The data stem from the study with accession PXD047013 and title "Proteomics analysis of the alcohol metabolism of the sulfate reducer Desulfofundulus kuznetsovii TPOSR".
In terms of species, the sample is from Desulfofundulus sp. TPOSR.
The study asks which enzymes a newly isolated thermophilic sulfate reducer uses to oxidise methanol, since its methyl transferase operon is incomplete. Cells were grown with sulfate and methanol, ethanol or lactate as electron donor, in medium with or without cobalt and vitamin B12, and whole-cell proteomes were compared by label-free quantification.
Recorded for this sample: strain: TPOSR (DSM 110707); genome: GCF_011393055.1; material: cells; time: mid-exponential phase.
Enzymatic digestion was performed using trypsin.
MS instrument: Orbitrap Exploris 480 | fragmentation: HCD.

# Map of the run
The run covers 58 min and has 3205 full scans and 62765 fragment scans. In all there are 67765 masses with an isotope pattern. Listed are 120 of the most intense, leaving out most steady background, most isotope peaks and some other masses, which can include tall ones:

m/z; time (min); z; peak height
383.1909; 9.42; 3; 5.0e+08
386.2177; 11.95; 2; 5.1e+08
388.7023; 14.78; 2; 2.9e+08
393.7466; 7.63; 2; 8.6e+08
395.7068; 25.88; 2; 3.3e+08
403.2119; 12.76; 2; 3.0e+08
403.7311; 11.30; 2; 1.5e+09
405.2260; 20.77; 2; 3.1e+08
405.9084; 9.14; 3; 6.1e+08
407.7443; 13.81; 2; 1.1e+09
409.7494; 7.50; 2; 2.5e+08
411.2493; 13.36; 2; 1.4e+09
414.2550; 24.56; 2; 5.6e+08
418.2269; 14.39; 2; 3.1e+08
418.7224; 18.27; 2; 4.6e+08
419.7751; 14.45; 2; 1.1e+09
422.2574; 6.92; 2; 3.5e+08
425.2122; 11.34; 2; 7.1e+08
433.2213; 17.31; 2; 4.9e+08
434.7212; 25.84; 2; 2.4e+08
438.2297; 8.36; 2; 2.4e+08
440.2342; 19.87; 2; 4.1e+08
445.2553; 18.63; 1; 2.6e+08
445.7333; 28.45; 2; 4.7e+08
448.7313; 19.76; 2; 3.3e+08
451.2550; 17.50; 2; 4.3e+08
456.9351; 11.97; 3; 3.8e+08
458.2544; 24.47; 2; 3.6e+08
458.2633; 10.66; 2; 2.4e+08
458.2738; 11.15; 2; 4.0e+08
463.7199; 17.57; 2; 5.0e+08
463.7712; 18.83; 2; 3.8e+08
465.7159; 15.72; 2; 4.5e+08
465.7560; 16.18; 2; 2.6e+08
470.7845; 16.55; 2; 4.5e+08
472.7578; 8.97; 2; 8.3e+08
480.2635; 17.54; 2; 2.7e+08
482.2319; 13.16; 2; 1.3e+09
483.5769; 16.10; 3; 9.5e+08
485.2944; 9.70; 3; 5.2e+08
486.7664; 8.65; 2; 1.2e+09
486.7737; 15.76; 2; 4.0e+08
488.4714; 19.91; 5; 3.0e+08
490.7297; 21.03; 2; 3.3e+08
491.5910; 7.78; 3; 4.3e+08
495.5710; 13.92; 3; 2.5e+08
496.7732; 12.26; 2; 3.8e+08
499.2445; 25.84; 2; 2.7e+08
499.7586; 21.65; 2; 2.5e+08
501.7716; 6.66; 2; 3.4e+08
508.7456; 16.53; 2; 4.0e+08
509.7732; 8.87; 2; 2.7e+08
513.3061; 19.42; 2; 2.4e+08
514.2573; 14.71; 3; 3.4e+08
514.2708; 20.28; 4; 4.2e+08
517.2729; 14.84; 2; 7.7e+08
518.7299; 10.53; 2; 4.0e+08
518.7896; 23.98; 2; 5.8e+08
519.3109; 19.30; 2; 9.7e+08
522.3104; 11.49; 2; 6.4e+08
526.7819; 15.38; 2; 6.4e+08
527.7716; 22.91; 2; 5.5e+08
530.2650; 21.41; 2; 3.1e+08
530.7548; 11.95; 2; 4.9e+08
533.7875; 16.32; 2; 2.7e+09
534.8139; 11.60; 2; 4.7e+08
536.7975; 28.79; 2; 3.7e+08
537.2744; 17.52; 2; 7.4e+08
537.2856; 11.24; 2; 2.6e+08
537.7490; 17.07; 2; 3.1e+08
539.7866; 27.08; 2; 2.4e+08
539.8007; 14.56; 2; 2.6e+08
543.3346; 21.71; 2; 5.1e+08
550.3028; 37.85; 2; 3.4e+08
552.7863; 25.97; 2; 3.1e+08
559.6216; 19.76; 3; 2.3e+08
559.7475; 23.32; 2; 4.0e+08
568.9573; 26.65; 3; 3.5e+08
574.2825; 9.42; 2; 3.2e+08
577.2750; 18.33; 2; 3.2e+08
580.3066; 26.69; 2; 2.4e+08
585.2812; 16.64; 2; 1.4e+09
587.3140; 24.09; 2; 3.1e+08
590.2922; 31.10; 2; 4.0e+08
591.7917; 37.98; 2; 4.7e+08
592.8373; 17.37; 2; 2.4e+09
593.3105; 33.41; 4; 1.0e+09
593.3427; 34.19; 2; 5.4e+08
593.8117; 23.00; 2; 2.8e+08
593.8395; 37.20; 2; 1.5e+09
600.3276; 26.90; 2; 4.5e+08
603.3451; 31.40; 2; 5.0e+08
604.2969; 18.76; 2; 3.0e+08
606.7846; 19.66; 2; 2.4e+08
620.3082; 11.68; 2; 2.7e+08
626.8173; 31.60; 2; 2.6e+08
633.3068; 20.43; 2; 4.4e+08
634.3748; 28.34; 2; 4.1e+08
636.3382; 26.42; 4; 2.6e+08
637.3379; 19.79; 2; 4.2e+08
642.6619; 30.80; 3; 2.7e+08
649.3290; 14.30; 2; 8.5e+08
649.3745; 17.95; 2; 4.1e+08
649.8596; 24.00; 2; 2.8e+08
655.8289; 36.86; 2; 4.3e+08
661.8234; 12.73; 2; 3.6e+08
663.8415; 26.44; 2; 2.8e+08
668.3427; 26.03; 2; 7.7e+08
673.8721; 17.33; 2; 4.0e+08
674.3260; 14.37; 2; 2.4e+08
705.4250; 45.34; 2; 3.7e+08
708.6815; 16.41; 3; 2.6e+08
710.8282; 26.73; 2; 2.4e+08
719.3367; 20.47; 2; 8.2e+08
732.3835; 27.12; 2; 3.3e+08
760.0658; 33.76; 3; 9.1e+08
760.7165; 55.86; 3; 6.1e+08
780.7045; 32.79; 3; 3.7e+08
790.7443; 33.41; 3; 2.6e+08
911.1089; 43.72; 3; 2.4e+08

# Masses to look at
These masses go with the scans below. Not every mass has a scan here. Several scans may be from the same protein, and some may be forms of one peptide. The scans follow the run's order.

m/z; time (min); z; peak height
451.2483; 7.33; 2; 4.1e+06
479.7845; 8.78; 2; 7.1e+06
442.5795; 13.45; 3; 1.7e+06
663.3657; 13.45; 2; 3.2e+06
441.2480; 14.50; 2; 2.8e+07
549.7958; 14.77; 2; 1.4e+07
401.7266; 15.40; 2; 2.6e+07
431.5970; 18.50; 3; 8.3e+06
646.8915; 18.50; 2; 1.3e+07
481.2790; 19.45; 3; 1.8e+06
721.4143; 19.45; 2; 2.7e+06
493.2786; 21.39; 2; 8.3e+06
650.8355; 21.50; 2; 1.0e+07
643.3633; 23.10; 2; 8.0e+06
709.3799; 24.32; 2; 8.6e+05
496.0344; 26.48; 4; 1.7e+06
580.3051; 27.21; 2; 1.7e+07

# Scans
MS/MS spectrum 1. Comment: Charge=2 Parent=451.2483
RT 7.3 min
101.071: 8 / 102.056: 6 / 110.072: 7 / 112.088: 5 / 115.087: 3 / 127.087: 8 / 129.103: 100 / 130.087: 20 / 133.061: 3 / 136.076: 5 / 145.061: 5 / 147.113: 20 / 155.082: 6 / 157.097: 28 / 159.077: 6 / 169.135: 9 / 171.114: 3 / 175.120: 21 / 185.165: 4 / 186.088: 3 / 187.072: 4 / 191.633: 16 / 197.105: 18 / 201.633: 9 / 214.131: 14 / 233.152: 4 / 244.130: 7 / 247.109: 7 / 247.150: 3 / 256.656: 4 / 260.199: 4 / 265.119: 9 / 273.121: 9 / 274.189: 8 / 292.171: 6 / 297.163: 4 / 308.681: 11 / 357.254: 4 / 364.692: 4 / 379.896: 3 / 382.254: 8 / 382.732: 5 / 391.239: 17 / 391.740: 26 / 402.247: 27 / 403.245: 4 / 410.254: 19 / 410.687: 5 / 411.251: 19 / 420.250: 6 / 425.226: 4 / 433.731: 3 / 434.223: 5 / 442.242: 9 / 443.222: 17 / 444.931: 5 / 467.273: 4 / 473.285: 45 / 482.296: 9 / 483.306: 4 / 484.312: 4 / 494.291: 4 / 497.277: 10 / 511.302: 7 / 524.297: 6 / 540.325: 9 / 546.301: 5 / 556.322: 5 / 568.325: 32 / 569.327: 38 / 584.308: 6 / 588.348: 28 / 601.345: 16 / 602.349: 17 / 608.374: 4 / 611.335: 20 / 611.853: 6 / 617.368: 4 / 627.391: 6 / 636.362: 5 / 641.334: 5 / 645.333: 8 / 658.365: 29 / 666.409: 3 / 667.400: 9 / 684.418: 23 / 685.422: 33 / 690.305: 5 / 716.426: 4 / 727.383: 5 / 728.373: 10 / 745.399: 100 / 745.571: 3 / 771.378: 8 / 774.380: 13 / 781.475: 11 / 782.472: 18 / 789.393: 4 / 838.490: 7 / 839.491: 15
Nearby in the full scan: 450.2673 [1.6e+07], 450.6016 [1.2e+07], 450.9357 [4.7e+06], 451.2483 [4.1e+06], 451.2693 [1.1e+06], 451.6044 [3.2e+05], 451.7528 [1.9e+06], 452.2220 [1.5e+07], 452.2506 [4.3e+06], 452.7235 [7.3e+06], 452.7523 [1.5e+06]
What each peak is: 175.12 y1 +R, 274.19 y2 +V, 402.25 y4 +GA, 473.29 y5 +A, 601.35 y6 +Q, 658.37 y7 +G, 745.40 y8 +S, 157.10 b2 +GV, 244.13 b3 +S, 727.38 b9, 641.33 y7-NH3, 728.37 y8-NH3, 364.69 y8-NH3^2, 129.10 a2, 442.24 parent-H2O^2, 273.12 int SGQ, 101.07 immonium Q, 112.09 immonium R-NH3
Call: GVSGQAGAVR (near certain, 99%)

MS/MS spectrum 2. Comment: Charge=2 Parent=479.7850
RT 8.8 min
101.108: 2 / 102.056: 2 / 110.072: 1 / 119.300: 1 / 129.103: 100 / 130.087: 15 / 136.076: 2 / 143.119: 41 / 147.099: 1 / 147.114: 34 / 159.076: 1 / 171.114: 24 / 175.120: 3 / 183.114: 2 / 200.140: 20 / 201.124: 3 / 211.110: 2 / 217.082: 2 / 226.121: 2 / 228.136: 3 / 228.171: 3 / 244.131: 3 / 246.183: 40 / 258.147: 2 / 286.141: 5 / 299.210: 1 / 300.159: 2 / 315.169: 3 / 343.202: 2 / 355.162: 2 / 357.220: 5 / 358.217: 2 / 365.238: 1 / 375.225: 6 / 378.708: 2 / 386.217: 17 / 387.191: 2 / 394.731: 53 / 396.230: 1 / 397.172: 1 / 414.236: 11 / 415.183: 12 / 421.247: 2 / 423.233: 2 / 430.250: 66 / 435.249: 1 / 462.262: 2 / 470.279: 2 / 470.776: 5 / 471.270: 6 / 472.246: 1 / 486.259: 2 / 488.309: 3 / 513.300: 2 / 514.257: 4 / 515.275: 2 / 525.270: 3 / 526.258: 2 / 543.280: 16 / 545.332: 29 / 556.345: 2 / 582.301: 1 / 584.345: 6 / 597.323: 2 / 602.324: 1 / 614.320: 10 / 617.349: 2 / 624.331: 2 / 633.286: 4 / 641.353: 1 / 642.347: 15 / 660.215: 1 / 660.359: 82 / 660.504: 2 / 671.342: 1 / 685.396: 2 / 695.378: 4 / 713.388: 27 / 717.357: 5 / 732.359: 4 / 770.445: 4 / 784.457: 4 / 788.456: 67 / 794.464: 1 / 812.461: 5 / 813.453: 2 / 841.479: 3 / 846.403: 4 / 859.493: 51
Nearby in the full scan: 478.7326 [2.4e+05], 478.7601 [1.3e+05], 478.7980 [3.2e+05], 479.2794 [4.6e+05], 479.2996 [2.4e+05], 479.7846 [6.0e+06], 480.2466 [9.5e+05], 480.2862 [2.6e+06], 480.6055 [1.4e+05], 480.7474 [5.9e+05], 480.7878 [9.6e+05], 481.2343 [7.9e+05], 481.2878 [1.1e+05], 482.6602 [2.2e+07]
What each peak is: 147.11 y1 +K, 246.18 y2 +V, 375.23 y3 +E, 488.31 y4 +I, 545.33 y5 +G, 660.36 y6 +D, 788.46 y7 +K, 394.73 y7^2, 859.49 y8 +A, 430.25 y8^2, 171.11 b2 +VA, 299.21 b3 +K, 414.24 b4 +D, 584.35 b6 +GI, 713.39 b7 +E, 812.46 b8 +V, 129.10 y1-H2O, 130.09 y1-NH3, 228.17 y2-H2O, 642.35 y6-H2O, 770.45 y7-H2O, 386.22 y7-NH3^2, 841.48 y8-H2O, 421.25 y8-H2O^2, 396.23 b4-H2O, 695.38 b7-H2O, 143.12 a2, 556.35 a6, 685.40 a7, 784.46 a8, 470.78 parent-H2O^2, 471.27 parent-NH3^2, 200.14 int AK, 244.13 int KD, 286.14 int DGI, 300.16 int GIE, 315.17 int AKD, 415.18 int DGIE, 101.11 immonium K, 102.06 immonium E
Call: VAKDGIEVK (near certain, 99%)

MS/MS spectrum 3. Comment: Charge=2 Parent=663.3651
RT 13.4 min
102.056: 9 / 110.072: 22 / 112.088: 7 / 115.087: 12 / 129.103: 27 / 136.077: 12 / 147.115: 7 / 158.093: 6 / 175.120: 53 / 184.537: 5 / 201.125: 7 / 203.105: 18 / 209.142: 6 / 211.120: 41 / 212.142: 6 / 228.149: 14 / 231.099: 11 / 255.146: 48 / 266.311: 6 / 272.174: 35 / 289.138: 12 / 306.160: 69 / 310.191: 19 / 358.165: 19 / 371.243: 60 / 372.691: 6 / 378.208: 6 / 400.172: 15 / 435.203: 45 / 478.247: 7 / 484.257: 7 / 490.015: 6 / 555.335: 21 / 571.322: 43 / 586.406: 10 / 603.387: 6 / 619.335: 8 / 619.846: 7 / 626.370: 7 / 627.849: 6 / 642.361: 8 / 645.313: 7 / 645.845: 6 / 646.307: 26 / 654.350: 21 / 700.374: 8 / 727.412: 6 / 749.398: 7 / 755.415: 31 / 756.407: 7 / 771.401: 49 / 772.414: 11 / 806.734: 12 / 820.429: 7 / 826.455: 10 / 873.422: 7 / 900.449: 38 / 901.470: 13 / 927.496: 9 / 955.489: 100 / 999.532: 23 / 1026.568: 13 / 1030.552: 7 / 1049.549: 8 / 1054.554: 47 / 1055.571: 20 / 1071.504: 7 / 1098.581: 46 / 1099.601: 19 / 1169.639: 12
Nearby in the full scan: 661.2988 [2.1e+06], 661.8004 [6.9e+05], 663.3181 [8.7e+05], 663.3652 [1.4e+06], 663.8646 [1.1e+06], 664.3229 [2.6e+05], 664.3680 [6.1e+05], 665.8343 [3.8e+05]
What each peak is: 175.12 y1 +R, 272.17 y2 +P, 371.24 y3 +V, 571.32 y5 +AE, 700.37 y6 +E, 771.40 y7 +A, 900.45 y8 +E, 999.53 y9 +V, 1098.58 y10 +V, 627.85 y11^2 +R, 228.15 b2 +AR, 555.34 b5 +VVE, 626.37 b6 +A, 755.42 b7 +E, 378.21 b7^2, 826.46 b8 +A, 955.49 b9 +E, 478.25 b9^2, 1054.55 b10 +V, 158.09 y1-NH3, 255.15 y2-NH3, 619.34 y11-NH3^2, 211.12 b2-NH3, 310.19 b3-NH3, 727.41 a7, 927.50 a9, 1026.57 a10, 654.35 parent-H2O^2, 102.06 immonium E, 112.09 immonium R-NH3
Call: ARVVEAEAEVPR (near certain, 99%)

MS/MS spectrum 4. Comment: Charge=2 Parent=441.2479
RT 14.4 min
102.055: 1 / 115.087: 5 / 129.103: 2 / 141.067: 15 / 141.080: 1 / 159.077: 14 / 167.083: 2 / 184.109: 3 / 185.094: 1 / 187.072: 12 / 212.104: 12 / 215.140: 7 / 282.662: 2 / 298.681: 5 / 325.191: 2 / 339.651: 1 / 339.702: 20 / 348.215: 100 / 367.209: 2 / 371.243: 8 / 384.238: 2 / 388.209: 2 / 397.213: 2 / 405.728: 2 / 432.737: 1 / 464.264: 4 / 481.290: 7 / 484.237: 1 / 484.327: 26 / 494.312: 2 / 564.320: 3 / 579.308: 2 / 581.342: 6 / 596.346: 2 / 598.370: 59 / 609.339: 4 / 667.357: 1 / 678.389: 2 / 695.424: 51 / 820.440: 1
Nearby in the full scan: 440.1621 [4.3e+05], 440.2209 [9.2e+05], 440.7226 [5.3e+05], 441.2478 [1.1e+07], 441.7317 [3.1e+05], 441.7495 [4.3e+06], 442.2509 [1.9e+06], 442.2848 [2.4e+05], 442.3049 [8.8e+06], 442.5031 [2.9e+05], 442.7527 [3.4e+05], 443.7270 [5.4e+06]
What each peak is: 215.14 y2 +PV, 371.24 y3 +R, 484.33 y4 +L, 598.37 y5 +N, 695.42 y6 +P, 348.22 y6^2, 405.73 y7^2 +D, 187.07 b2 +AD, 667.36 b6, 581.34 y5-NH3, 339.70 y6-NH3^2, 397.21 y7-NH3^2, 159.08 a2, 432.74 parent-NH3^2, 184.11 int PN-CO, 212.10 int PN, 325.19 int PNL, 384.24 int NLR, 481.29 int PNLR
Call: ADPNLRPV (near certain, 99%)

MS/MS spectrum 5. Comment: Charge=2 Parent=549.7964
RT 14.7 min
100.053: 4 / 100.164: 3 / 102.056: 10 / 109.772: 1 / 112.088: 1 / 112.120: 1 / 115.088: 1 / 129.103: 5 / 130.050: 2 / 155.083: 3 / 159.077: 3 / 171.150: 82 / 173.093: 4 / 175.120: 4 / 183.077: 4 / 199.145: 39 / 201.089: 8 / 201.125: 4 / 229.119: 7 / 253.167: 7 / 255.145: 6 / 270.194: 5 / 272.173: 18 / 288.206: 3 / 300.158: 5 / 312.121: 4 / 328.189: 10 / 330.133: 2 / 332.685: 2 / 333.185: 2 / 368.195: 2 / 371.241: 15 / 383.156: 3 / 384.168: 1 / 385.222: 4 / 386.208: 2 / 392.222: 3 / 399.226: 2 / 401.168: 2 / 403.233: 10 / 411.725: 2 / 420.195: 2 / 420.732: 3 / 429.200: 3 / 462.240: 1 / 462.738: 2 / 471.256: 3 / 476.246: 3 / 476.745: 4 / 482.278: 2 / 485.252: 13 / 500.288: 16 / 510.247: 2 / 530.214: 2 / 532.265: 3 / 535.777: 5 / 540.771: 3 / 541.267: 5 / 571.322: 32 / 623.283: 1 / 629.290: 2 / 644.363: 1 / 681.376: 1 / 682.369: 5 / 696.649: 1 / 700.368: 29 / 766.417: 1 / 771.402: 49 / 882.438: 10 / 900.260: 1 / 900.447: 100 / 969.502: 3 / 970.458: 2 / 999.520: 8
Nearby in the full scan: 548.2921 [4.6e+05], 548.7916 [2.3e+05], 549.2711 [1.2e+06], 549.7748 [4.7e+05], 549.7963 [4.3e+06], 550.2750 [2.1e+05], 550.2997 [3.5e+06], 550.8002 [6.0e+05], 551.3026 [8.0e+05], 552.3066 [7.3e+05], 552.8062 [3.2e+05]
Compared with scan 3, the neutral mass is about 227.14 Da lighter. Shared peaks include scan 3's y1, y2, y3, y5, y6, y7, y8 and y9. Moved by the same mass: that scan's b5 to 328.19 (b3 here), b6 to 399.23 (b4 here).
What each peak is: 175.12 y1 +R, 272.17 y2 +P, 371.24 y3 +V, 500.29 y4 +E, 571.32 y5 +A, 700.37 y6 +E, 771.40 y7 +A, 386.21 y7^2, 900.45 y8 +E, 999.52 y9 +V, 199.15 b2 +VV, 328.19 b3 +E, 399.23 b4 +A, 255.15 y2-NH3, 482.28 y4-H2O, 882.44 y8-H2O, 171.15 a2, 173.09 int EA-CO, 183.08 int EA-H2O, 201.09 int EA, 201.13 int VE-CO, 229.12 int VE, 300.16 int VEA, 312.12 int EAE-H2O, 330.13 int EAE, 401.17 int EAEA, 429.20 int VEAE, 102.06 immonium E, 112.09 immonium R-NH3
Call: VVEAEAEVPR (near certain, 99%)

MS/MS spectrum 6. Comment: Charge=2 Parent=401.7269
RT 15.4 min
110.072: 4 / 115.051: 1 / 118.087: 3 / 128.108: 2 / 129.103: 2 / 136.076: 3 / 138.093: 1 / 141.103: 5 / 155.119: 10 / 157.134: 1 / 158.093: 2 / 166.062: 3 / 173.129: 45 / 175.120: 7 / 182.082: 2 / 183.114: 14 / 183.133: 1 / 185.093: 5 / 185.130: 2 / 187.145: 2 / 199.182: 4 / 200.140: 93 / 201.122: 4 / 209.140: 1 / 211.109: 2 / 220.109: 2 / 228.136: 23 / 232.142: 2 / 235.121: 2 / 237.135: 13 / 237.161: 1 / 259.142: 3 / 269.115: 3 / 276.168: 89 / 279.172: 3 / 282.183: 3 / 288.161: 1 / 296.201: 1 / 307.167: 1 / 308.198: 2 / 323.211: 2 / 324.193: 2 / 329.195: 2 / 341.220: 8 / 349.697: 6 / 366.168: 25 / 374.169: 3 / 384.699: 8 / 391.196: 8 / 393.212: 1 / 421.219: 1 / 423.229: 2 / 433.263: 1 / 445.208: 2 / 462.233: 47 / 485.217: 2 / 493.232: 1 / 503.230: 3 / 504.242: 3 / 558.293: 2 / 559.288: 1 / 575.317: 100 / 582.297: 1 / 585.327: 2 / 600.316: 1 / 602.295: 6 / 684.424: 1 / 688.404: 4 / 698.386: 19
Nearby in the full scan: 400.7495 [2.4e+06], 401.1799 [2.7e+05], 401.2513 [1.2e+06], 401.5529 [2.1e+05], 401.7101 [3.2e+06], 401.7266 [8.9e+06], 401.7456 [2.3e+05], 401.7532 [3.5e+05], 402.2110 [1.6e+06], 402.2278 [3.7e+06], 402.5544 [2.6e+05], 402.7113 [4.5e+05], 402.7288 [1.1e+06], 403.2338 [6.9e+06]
What each peak is: 175.12 y1 +R, 276.17 y2 +T, 391.20 y3 +D, 462.23 y4 +A, 575.32 y5 +L, 288.16 y5^2, 688.40 y6 +L, 228.14 b2 +NL, 341.22 b3 +L, 158.09 y1-NH3, 259.14 y2-NH3, 374.17 y3-NH3, 445.21 y4-NH3, 558.29 y5-NH3, 211.11 b2-NH3, 323.21 b3-H2O, 324.19 b3-NH3, 200.14 a2, 393.21 parent-NH3^2, 157.13 int LA-CO, 185.13 int LA
Call: NLLADTR (near certain, 99%)

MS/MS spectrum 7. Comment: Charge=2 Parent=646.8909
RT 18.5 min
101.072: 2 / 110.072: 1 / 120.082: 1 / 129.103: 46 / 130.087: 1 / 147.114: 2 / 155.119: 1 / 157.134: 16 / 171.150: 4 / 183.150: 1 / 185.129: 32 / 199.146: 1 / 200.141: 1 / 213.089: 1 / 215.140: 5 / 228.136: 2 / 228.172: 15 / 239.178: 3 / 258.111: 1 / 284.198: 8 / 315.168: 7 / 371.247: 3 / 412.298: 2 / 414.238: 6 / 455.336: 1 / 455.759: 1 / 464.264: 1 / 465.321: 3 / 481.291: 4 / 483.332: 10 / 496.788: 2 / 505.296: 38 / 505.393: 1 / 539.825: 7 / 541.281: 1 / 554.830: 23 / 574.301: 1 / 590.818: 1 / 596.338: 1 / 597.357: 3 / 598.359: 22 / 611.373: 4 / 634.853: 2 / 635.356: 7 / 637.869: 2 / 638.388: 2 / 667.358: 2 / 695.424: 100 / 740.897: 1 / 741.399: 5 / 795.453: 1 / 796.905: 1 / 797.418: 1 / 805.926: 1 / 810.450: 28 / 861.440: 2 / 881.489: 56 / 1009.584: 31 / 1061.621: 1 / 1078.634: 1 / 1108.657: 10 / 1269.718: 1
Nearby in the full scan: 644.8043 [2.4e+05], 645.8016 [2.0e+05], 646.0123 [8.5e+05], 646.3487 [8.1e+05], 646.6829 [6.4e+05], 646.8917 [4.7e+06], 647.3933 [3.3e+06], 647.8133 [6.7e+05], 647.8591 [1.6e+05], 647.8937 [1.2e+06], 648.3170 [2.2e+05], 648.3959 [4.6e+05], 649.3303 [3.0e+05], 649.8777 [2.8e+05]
Relative to scan 4, this peptide measures about 411.29 Da heavier. Recurring here: scan 4's y2 and y6. Moved by the same mass, divided by the ion's charge: scan 4's b2 to 598.36 (b6 here), b6 to 1078.63 (b10 here), y7^2 to 611.37 (y11^2 here).
What each peak is: 215.14 y2 +PV, 695.42 y6, 810.45 y7 +D, 881.49 y8 +A, 1009.58 y9 +K, 505.30 y9^2, 1108.66 y10 +V, 554.83 y10^2, 611.37 y11^2 +L, 185.13 b2 +AL, 284.20 b3 +V, 412.30 b4 +K, 483.33 b5 +A, 598.36 b6 +D, 1078.63 b10, 539.83 b10^2, 465.32 b5-H2O, 1061.62 b10-NH3, 157.13 a2, 455.34 a5, 200.14 int KA, 213.09 int DP, 228.14 int NL, 228.17 int VK, 315.17 int KAD, 414.24 int VKAD, 481.29 int PNLR
Call: ALVKADPNLRPV (near certain, 99%)

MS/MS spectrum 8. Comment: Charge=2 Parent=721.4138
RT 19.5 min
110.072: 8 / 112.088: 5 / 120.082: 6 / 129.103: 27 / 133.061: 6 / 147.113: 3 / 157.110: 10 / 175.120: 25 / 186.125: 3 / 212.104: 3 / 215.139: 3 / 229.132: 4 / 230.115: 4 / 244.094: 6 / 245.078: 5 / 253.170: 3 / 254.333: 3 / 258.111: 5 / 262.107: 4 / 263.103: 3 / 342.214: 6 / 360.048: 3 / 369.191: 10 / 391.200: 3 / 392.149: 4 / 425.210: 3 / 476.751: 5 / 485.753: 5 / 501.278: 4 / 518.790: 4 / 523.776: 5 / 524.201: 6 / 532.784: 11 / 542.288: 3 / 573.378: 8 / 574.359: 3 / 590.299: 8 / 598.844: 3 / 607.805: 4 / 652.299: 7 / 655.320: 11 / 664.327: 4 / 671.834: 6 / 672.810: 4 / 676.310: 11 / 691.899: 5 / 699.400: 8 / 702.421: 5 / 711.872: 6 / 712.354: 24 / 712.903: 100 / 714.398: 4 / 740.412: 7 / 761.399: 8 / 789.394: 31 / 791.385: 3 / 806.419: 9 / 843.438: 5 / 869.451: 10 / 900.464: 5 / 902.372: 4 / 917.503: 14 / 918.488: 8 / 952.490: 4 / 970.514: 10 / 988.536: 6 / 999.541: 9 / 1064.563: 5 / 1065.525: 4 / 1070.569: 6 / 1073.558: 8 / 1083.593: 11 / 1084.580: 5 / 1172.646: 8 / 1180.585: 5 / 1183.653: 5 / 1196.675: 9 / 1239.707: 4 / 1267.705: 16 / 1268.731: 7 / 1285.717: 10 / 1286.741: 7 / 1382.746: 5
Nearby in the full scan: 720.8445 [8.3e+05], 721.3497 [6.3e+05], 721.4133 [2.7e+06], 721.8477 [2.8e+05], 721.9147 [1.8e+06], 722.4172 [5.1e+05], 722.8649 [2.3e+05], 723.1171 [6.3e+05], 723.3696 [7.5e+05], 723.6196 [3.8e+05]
What each peak is: 175.12 y1 +R, 573.38 y5, 702.42 y6 +E, 1073.56 y11, 1172.65 y12 +V, 1285.72 y13 +L, 740.41 b8, 869.45 b9 +E, 970.51 b10 +T, 485.75 b10^2, 1083.59 b11 +I, 542.29 b11^2, 1196.68 b12 +L, 598.84 b12^2, 1267.71 b13 +A, 157.11 y1-H2O, 229.13 y2-NH3, 342.21 y3-NH3, 253.17 b2-NH3, 952.49 b10-H2O, 476.75 b10-H2O^2, 712.90 parent-NH3^2, 258.11 int AGE, 112.09 immonium R-NH3
Call: RLVGGAGEETILAR (near certain, 99%)

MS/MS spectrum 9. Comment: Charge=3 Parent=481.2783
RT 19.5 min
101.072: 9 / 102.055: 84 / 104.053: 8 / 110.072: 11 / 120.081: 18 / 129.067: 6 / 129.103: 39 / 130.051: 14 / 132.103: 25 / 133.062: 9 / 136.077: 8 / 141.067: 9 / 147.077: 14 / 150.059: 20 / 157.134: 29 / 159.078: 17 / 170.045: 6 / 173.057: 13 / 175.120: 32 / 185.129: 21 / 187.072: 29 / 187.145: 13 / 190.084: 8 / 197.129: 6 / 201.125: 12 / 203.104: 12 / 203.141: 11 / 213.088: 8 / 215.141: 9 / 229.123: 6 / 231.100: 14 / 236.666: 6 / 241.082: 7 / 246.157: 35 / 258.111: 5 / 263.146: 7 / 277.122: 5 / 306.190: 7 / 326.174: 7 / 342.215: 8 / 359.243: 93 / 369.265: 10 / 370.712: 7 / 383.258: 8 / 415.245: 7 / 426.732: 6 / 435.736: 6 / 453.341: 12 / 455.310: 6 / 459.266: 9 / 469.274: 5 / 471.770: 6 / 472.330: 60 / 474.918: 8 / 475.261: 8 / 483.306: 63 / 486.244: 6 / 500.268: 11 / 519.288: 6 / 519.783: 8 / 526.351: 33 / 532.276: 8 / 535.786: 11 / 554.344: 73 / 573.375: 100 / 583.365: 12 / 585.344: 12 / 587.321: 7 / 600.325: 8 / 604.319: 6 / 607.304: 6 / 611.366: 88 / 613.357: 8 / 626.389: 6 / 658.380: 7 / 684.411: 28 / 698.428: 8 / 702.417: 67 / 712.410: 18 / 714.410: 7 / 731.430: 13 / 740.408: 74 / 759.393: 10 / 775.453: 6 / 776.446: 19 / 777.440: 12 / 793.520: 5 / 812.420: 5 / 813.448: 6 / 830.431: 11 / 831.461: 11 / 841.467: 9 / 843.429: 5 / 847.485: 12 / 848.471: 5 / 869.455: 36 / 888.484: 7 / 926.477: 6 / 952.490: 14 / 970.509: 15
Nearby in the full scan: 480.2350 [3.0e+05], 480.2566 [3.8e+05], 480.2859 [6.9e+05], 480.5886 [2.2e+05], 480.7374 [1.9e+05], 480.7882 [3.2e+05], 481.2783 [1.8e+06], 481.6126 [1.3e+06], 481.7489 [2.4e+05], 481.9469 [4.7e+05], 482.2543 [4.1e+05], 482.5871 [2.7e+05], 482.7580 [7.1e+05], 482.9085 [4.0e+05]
Same neutral mass as scan 8, at another charge and at about the same time. Recurring here: scan 8's b8, b9, b10, y1, y5 and y6.
What each peak is: 175.12 y1 +R, 246.16 y2 +A, 359.24 y3 +L, 472.33 y4 +I, 236.67 y4^2, 573.38 y5 +T, 702.42 y6 +E, 831.46 y7 +E, 888.48 y8 +G, 369.27 b3 +RLV, 483.31 b5 +GG, 554.34 b6 +A, 611.37 b7 +G, 306.19 b7^2, 740.41 b8 +E, 370.71 b8^2, 869.46 b9 +E, 970.51 b10 +T, 342.22 y3-NH3, 684.41 y6-H2O, 813.45 y7-H2O, 435.74 y8-H2O^2, 500.27 y10-NH3^2, 952.49 b10-H2O, 455.31 a5, 526.35 a6, 712.41 a8, 101.07 int GA-CO, 129.07 int GA, 157.13 int LA-CO, 159.08 int GE-CO, 185.13 int LA, 187.07 int GE, 187.15 int TI-CO, 197.13 int TI-H2O, 203.10 int ET-CO, 213.09 int ET-H2O, 215.14 int TI, 231.10 int ET, 258.11 int AGE, 102.06 immonium E
Call: RLVGGAGEETILAR (near certain, 99%)

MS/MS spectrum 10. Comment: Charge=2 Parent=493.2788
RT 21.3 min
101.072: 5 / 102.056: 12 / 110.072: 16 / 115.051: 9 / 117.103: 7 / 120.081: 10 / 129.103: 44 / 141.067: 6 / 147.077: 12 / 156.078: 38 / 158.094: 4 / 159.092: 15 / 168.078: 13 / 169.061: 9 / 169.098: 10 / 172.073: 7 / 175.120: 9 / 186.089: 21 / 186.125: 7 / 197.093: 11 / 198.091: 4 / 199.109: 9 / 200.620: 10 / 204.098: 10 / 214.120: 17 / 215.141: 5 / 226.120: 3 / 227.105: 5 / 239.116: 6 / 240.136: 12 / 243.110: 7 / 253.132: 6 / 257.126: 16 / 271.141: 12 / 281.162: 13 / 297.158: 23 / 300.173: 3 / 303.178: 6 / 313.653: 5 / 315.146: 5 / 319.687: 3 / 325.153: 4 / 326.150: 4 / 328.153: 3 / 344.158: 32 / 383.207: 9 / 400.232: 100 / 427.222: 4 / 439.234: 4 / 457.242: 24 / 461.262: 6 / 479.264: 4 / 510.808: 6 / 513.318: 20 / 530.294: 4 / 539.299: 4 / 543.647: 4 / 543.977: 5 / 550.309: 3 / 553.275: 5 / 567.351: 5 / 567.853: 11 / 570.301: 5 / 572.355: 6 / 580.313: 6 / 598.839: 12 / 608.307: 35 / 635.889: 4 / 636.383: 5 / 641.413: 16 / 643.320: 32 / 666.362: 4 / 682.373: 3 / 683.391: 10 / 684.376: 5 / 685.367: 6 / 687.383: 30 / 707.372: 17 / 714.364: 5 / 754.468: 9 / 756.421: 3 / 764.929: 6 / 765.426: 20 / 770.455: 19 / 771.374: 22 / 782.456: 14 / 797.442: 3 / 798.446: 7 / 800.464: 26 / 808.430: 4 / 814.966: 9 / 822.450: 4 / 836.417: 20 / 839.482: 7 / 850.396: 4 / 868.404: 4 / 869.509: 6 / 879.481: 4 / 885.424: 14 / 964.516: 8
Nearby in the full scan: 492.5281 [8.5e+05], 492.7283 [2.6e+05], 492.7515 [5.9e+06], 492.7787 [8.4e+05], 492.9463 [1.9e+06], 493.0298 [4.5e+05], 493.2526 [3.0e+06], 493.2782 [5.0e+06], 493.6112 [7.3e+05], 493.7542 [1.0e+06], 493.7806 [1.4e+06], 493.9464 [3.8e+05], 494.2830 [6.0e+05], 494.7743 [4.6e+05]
What each peak is: 147.08 y2 +GA, 204.10 y3 +G, 572.36 y6 +RLV, 687.38 y7 +D, 800.46 y8 +I, 186.09 b2 +AN, 570.30 b5 +IDR, 683.39 b6 +L, 782.46 b7 +V, 839.48 b8 +G, 168.08 b2-H2O, 169.06 b2-NH3, 281.16 b3-H2O, 553.28 b5-NH3, 666.36 b6-NH3, 765.43 b7-NH3, 822.45 b8-NH3, 879.48 b9-NH3, 158.09 a2
Call: ANIDRLVGGA (near certain, 99%)

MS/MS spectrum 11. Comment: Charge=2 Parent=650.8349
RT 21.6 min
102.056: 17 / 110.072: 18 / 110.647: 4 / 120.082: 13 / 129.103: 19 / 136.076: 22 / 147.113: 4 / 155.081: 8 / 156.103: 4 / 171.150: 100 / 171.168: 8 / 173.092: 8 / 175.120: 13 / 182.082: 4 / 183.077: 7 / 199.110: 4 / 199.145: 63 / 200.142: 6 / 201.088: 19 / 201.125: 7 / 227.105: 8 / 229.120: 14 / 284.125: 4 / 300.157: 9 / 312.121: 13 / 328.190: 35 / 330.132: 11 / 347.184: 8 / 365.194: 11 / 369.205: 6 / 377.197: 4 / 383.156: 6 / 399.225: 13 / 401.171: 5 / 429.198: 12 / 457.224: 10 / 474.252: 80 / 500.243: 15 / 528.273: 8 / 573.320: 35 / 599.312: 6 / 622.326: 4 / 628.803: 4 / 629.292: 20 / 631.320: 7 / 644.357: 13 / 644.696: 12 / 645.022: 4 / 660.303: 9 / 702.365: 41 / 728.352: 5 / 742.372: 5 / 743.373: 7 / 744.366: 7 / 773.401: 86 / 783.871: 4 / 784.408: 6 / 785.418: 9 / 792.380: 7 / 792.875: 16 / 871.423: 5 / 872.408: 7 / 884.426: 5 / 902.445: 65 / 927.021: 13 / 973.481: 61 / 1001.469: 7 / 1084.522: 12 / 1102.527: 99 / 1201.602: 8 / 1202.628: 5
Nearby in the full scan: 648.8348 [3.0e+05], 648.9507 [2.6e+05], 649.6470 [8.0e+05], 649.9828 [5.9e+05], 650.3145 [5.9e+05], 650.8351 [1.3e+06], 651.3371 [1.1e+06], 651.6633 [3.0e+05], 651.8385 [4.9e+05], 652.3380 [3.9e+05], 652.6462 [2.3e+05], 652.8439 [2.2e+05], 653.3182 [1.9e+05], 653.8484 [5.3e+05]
Against scan 5, the neutral mass is about 202.08 Da heavier. Recurring here: scan 5's b2, b3 and b4. Moved by the same mass: scan 5's y1 to 377.20 (y3 here), y2 to 474.25 (y4 here), y3 to 573.32 (y5 here), y4 to 702.37 (y6 here), y5 to 773.40 (y7 here).
What each peak is: 377.20 y3 +RAM, 474.25 y4 +P, 573.32 y5 +V, 702.37 y6 +E, 773.40 y7 +A, 902.45 y8 +E, 973.48 y9 +A, 1102.53 y10 +E, 1201.60 y11 +V, 199.15 b2 +VV, 328.19 b3 +E, 399.23 b4 +A, 528.27 b5 +E, 599.31 b6 +A, 728.35 b7 +E, 457.22 y4-NH3, 884.43 y8-H2O, 1084.52 y10-H2O, 171.15 a2, 173.09 int EA-CO, 183.08 int EA-H2O, 201.09 int EA, 201.13 int VE-CO, 229.12 int VE, 300.16 int VEA, 312.12 int EAE-H2O, 330.13 int EAE, 401.17 int EAEA, 429.20 int VEAE, 102.06 immonium E
Call: VVEAEAEVPRAM (near certain, 99%)

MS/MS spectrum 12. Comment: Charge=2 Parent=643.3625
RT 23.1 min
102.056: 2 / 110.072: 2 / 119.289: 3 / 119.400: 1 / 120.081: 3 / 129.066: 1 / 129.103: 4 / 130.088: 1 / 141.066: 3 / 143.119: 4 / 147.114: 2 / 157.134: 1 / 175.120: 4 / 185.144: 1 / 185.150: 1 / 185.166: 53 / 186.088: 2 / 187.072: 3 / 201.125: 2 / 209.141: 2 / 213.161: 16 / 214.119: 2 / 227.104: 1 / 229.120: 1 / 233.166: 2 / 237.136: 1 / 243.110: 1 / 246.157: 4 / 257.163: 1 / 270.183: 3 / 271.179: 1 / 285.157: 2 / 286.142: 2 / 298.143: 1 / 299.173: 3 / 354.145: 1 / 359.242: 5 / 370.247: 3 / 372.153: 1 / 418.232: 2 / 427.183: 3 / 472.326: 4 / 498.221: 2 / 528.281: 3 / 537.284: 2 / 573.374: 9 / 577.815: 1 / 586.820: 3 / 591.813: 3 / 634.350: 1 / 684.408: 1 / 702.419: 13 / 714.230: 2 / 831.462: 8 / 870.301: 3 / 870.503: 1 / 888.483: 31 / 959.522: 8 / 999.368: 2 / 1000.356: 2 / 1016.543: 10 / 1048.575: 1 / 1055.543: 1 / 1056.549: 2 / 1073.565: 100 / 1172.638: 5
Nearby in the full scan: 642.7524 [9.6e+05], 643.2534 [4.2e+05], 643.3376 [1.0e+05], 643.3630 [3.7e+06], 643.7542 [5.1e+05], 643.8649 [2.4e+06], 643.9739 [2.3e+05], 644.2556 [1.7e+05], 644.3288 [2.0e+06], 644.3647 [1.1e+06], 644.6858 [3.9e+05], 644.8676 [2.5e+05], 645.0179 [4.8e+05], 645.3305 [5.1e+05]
Relative to scan 8, this peptide measures about 156.10 Da lighter. Recurring here: that scan's y1, y5, y6, y11 and y12.
What each peak is: 175.12 y1 +R, 246.16 y2 +A, 359.24 y3 +L, 472.33 y4 +I, 573.37 y5 +T, 702.42 y6 +E, 831.46 y7 +E, 888.48 y8 +G, 959.52 y9 +A, 1016.54 y10 +G, 1073.57 y11 +G, 537.28 y11^2, 1172.64 y12 +V, 586.82 y12^2, 213.16 b2 +LV, 270.18 b3 +G, 684.41 y6-H2O, 528.28 y11-H2O^2, 577.82 y12-H2O^2, 185.17 a2, 129.07 int GA, 186.09 int GGA, 187.07 int GE, 214.12 int VGG, 243.11 int GGAG, 285.16 int VGGA, 102.06 immonium E
Call: LVGGAGEETILAR (near certain, 99%)

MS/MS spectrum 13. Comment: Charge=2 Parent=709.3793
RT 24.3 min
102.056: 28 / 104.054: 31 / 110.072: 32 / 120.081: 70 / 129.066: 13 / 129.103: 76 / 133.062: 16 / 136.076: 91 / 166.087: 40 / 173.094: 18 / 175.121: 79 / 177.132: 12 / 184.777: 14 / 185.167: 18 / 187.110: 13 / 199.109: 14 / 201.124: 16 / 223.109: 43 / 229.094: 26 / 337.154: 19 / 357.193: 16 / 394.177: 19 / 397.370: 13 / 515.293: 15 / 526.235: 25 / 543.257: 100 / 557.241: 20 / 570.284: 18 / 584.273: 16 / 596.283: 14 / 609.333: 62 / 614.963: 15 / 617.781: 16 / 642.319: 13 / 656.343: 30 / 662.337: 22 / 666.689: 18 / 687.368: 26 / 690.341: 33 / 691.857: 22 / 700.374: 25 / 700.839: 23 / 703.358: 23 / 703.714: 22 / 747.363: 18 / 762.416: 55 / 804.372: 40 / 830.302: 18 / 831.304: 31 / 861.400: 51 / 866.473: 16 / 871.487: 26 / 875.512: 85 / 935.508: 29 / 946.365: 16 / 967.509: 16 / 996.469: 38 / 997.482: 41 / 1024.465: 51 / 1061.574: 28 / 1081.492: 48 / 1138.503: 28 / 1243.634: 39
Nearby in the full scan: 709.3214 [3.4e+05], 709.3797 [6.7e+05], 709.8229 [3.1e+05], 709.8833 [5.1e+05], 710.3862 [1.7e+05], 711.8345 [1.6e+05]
What each peak is: 175.12 y1 +R, 762.42 y6, 875.51 y7 +I, 1061.57 y9 +AD, 609.33 y10^2 +R, 357.19 b3 +AER, 543.26 b5 +AD, 656.34 b6 +I, 866.47 b8 +PL, 967.51 b9 +T, 1243.63 b11 +FE, 526.24 b5-NH3, 173.09 a2, 700.37 parent-H2O^2, 102.06 immonium E, 120.08 immonium F
Call: AERADIPLTFER (near certain, 99%)

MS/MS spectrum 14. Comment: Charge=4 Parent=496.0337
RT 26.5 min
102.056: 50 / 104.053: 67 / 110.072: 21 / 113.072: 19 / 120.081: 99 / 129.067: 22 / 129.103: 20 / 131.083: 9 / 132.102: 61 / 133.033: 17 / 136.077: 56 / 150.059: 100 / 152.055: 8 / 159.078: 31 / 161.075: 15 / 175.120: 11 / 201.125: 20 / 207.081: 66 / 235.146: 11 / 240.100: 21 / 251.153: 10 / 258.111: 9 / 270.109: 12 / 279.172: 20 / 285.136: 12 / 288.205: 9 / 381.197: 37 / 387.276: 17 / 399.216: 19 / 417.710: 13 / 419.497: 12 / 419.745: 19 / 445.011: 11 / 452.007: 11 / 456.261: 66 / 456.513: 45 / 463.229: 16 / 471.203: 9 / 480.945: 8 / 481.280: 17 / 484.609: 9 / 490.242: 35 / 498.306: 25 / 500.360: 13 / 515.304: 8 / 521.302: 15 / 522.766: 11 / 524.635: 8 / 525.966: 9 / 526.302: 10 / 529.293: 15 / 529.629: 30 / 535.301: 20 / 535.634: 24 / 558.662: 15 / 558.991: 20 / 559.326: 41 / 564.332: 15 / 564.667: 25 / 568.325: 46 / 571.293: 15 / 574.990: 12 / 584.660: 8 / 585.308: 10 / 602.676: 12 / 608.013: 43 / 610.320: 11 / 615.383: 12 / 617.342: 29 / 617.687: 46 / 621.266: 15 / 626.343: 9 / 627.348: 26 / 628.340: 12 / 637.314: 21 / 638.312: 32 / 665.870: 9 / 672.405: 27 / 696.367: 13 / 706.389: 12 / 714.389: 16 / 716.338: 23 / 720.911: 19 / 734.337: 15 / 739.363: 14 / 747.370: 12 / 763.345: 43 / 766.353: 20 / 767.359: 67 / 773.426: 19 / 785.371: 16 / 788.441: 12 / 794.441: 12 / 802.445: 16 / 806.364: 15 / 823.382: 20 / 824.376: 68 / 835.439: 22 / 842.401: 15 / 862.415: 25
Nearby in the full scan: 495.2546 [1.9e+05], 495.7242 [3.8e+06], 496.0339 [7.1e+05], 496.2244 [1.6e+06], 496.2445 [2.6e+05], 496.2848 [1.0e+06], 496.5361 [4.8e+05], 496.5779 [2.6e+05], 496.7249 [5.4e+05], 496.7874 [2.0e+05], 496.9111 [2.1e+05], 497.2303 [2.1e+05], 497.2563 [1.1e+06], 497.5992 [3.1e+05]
What each peak is: nothing assigned
Call: none found

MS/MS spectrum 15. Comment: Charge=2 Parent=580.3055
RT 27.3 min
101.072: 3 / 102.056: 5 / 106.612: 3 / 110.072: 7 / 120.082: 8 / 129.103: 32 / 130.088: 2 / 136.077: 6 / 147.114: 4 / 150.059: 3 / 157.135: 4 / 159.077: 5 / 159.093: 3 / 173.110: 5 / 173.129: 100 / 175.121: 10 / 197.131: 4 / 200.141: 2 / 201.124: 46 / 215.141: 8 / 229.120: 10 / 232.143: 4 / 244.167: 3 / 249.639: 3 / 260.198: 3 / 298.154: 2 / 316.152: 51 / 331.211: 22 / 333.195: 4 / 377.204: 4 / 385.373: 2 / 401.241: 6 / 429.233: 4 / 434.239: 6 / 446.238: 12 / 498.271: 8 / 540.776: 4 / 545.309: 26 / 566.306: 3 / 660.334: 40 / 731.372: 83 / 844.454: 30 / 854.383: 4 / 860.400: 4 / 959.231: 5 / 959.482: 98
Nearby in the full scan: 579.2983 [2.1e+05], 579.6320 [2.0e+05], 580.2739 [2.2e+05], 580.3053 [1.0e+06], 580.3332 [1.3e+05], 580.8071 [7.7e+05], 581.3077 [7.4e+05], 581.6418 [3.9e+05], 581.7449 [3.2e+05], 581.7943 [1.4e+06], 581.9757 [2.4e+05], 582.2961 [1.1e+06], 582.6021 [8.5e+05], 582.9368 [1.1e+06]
What each peak is: 175.12 y1 +R, 232.14 y2 +G, 331.21 y3 +V, 446.24 y4 +D, 545.31 y5 +V, 660.33 y6 +D, 731.37 y7 +A, 844.45 y8 +I, 959.48 y9 +D, 201.12 b2 +SI, 316.15 b3 +D, 429.23 b4 +I, 173.13 a2, 401.24 a4, 229.12 int ID
Call: SIDIADVDVGR (near certain, 99%)

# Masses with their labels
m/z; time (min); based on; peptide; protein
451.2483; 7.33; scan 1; GVSGQAGAVR; rpsI
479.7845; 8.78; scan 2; VAKDGIEVK; floA
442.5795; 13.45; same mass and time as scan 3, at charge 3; ARVVEAEAEVPR; floA
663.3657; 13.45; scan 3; ARVVEAEAEVPR; floA
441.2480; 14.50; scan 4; ADPNLRPV; rpsI
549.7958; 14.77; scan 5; VVEAEAEVPR; floA
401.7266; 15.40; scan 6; NLLADTR; floA
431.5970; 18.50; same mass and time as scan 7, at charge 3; ALVKADPNLRPV; rpsI
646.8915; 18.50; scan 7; ALVKADPNLRPV; rpsI
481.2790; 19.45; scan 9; RLVGGAGEETILAR; floA
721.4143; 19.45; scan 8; RLVGGAGEETILAR; floA
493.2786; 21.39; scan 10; ANIDRLVGGA; floA
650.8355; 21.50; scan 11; VVEAEAEVPRAM; floA
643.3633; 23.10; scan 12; LVGGAGEETILAR; floA
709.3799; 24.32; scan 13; AERADIPLTFER; floA
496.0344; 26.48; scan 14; no label; -
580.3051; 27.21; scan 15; SIDIADVDVGR; floA

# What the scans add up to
- Scans 1, 4 and 7: 3 peptides of Small ribosomal subunit protein uS9 (rpsI, A0A1M6GB14, Desulfofundulus thermosubterraneus). These scans cover residues 71-80 and 86-97 of its 130 residues.
- Scans 2, 3, 5, 6, 8, 9, 10, 11, 12, 13 and 15: 10 peptides of Flotillin-like protein FloA (floA, A0A1M6AAI3, Desulfofundulus thermosubterraneus). These scans cover residues 99-110, 142-150, 159-176, 220-230, 275-288 and 307-313 of its 338 residues.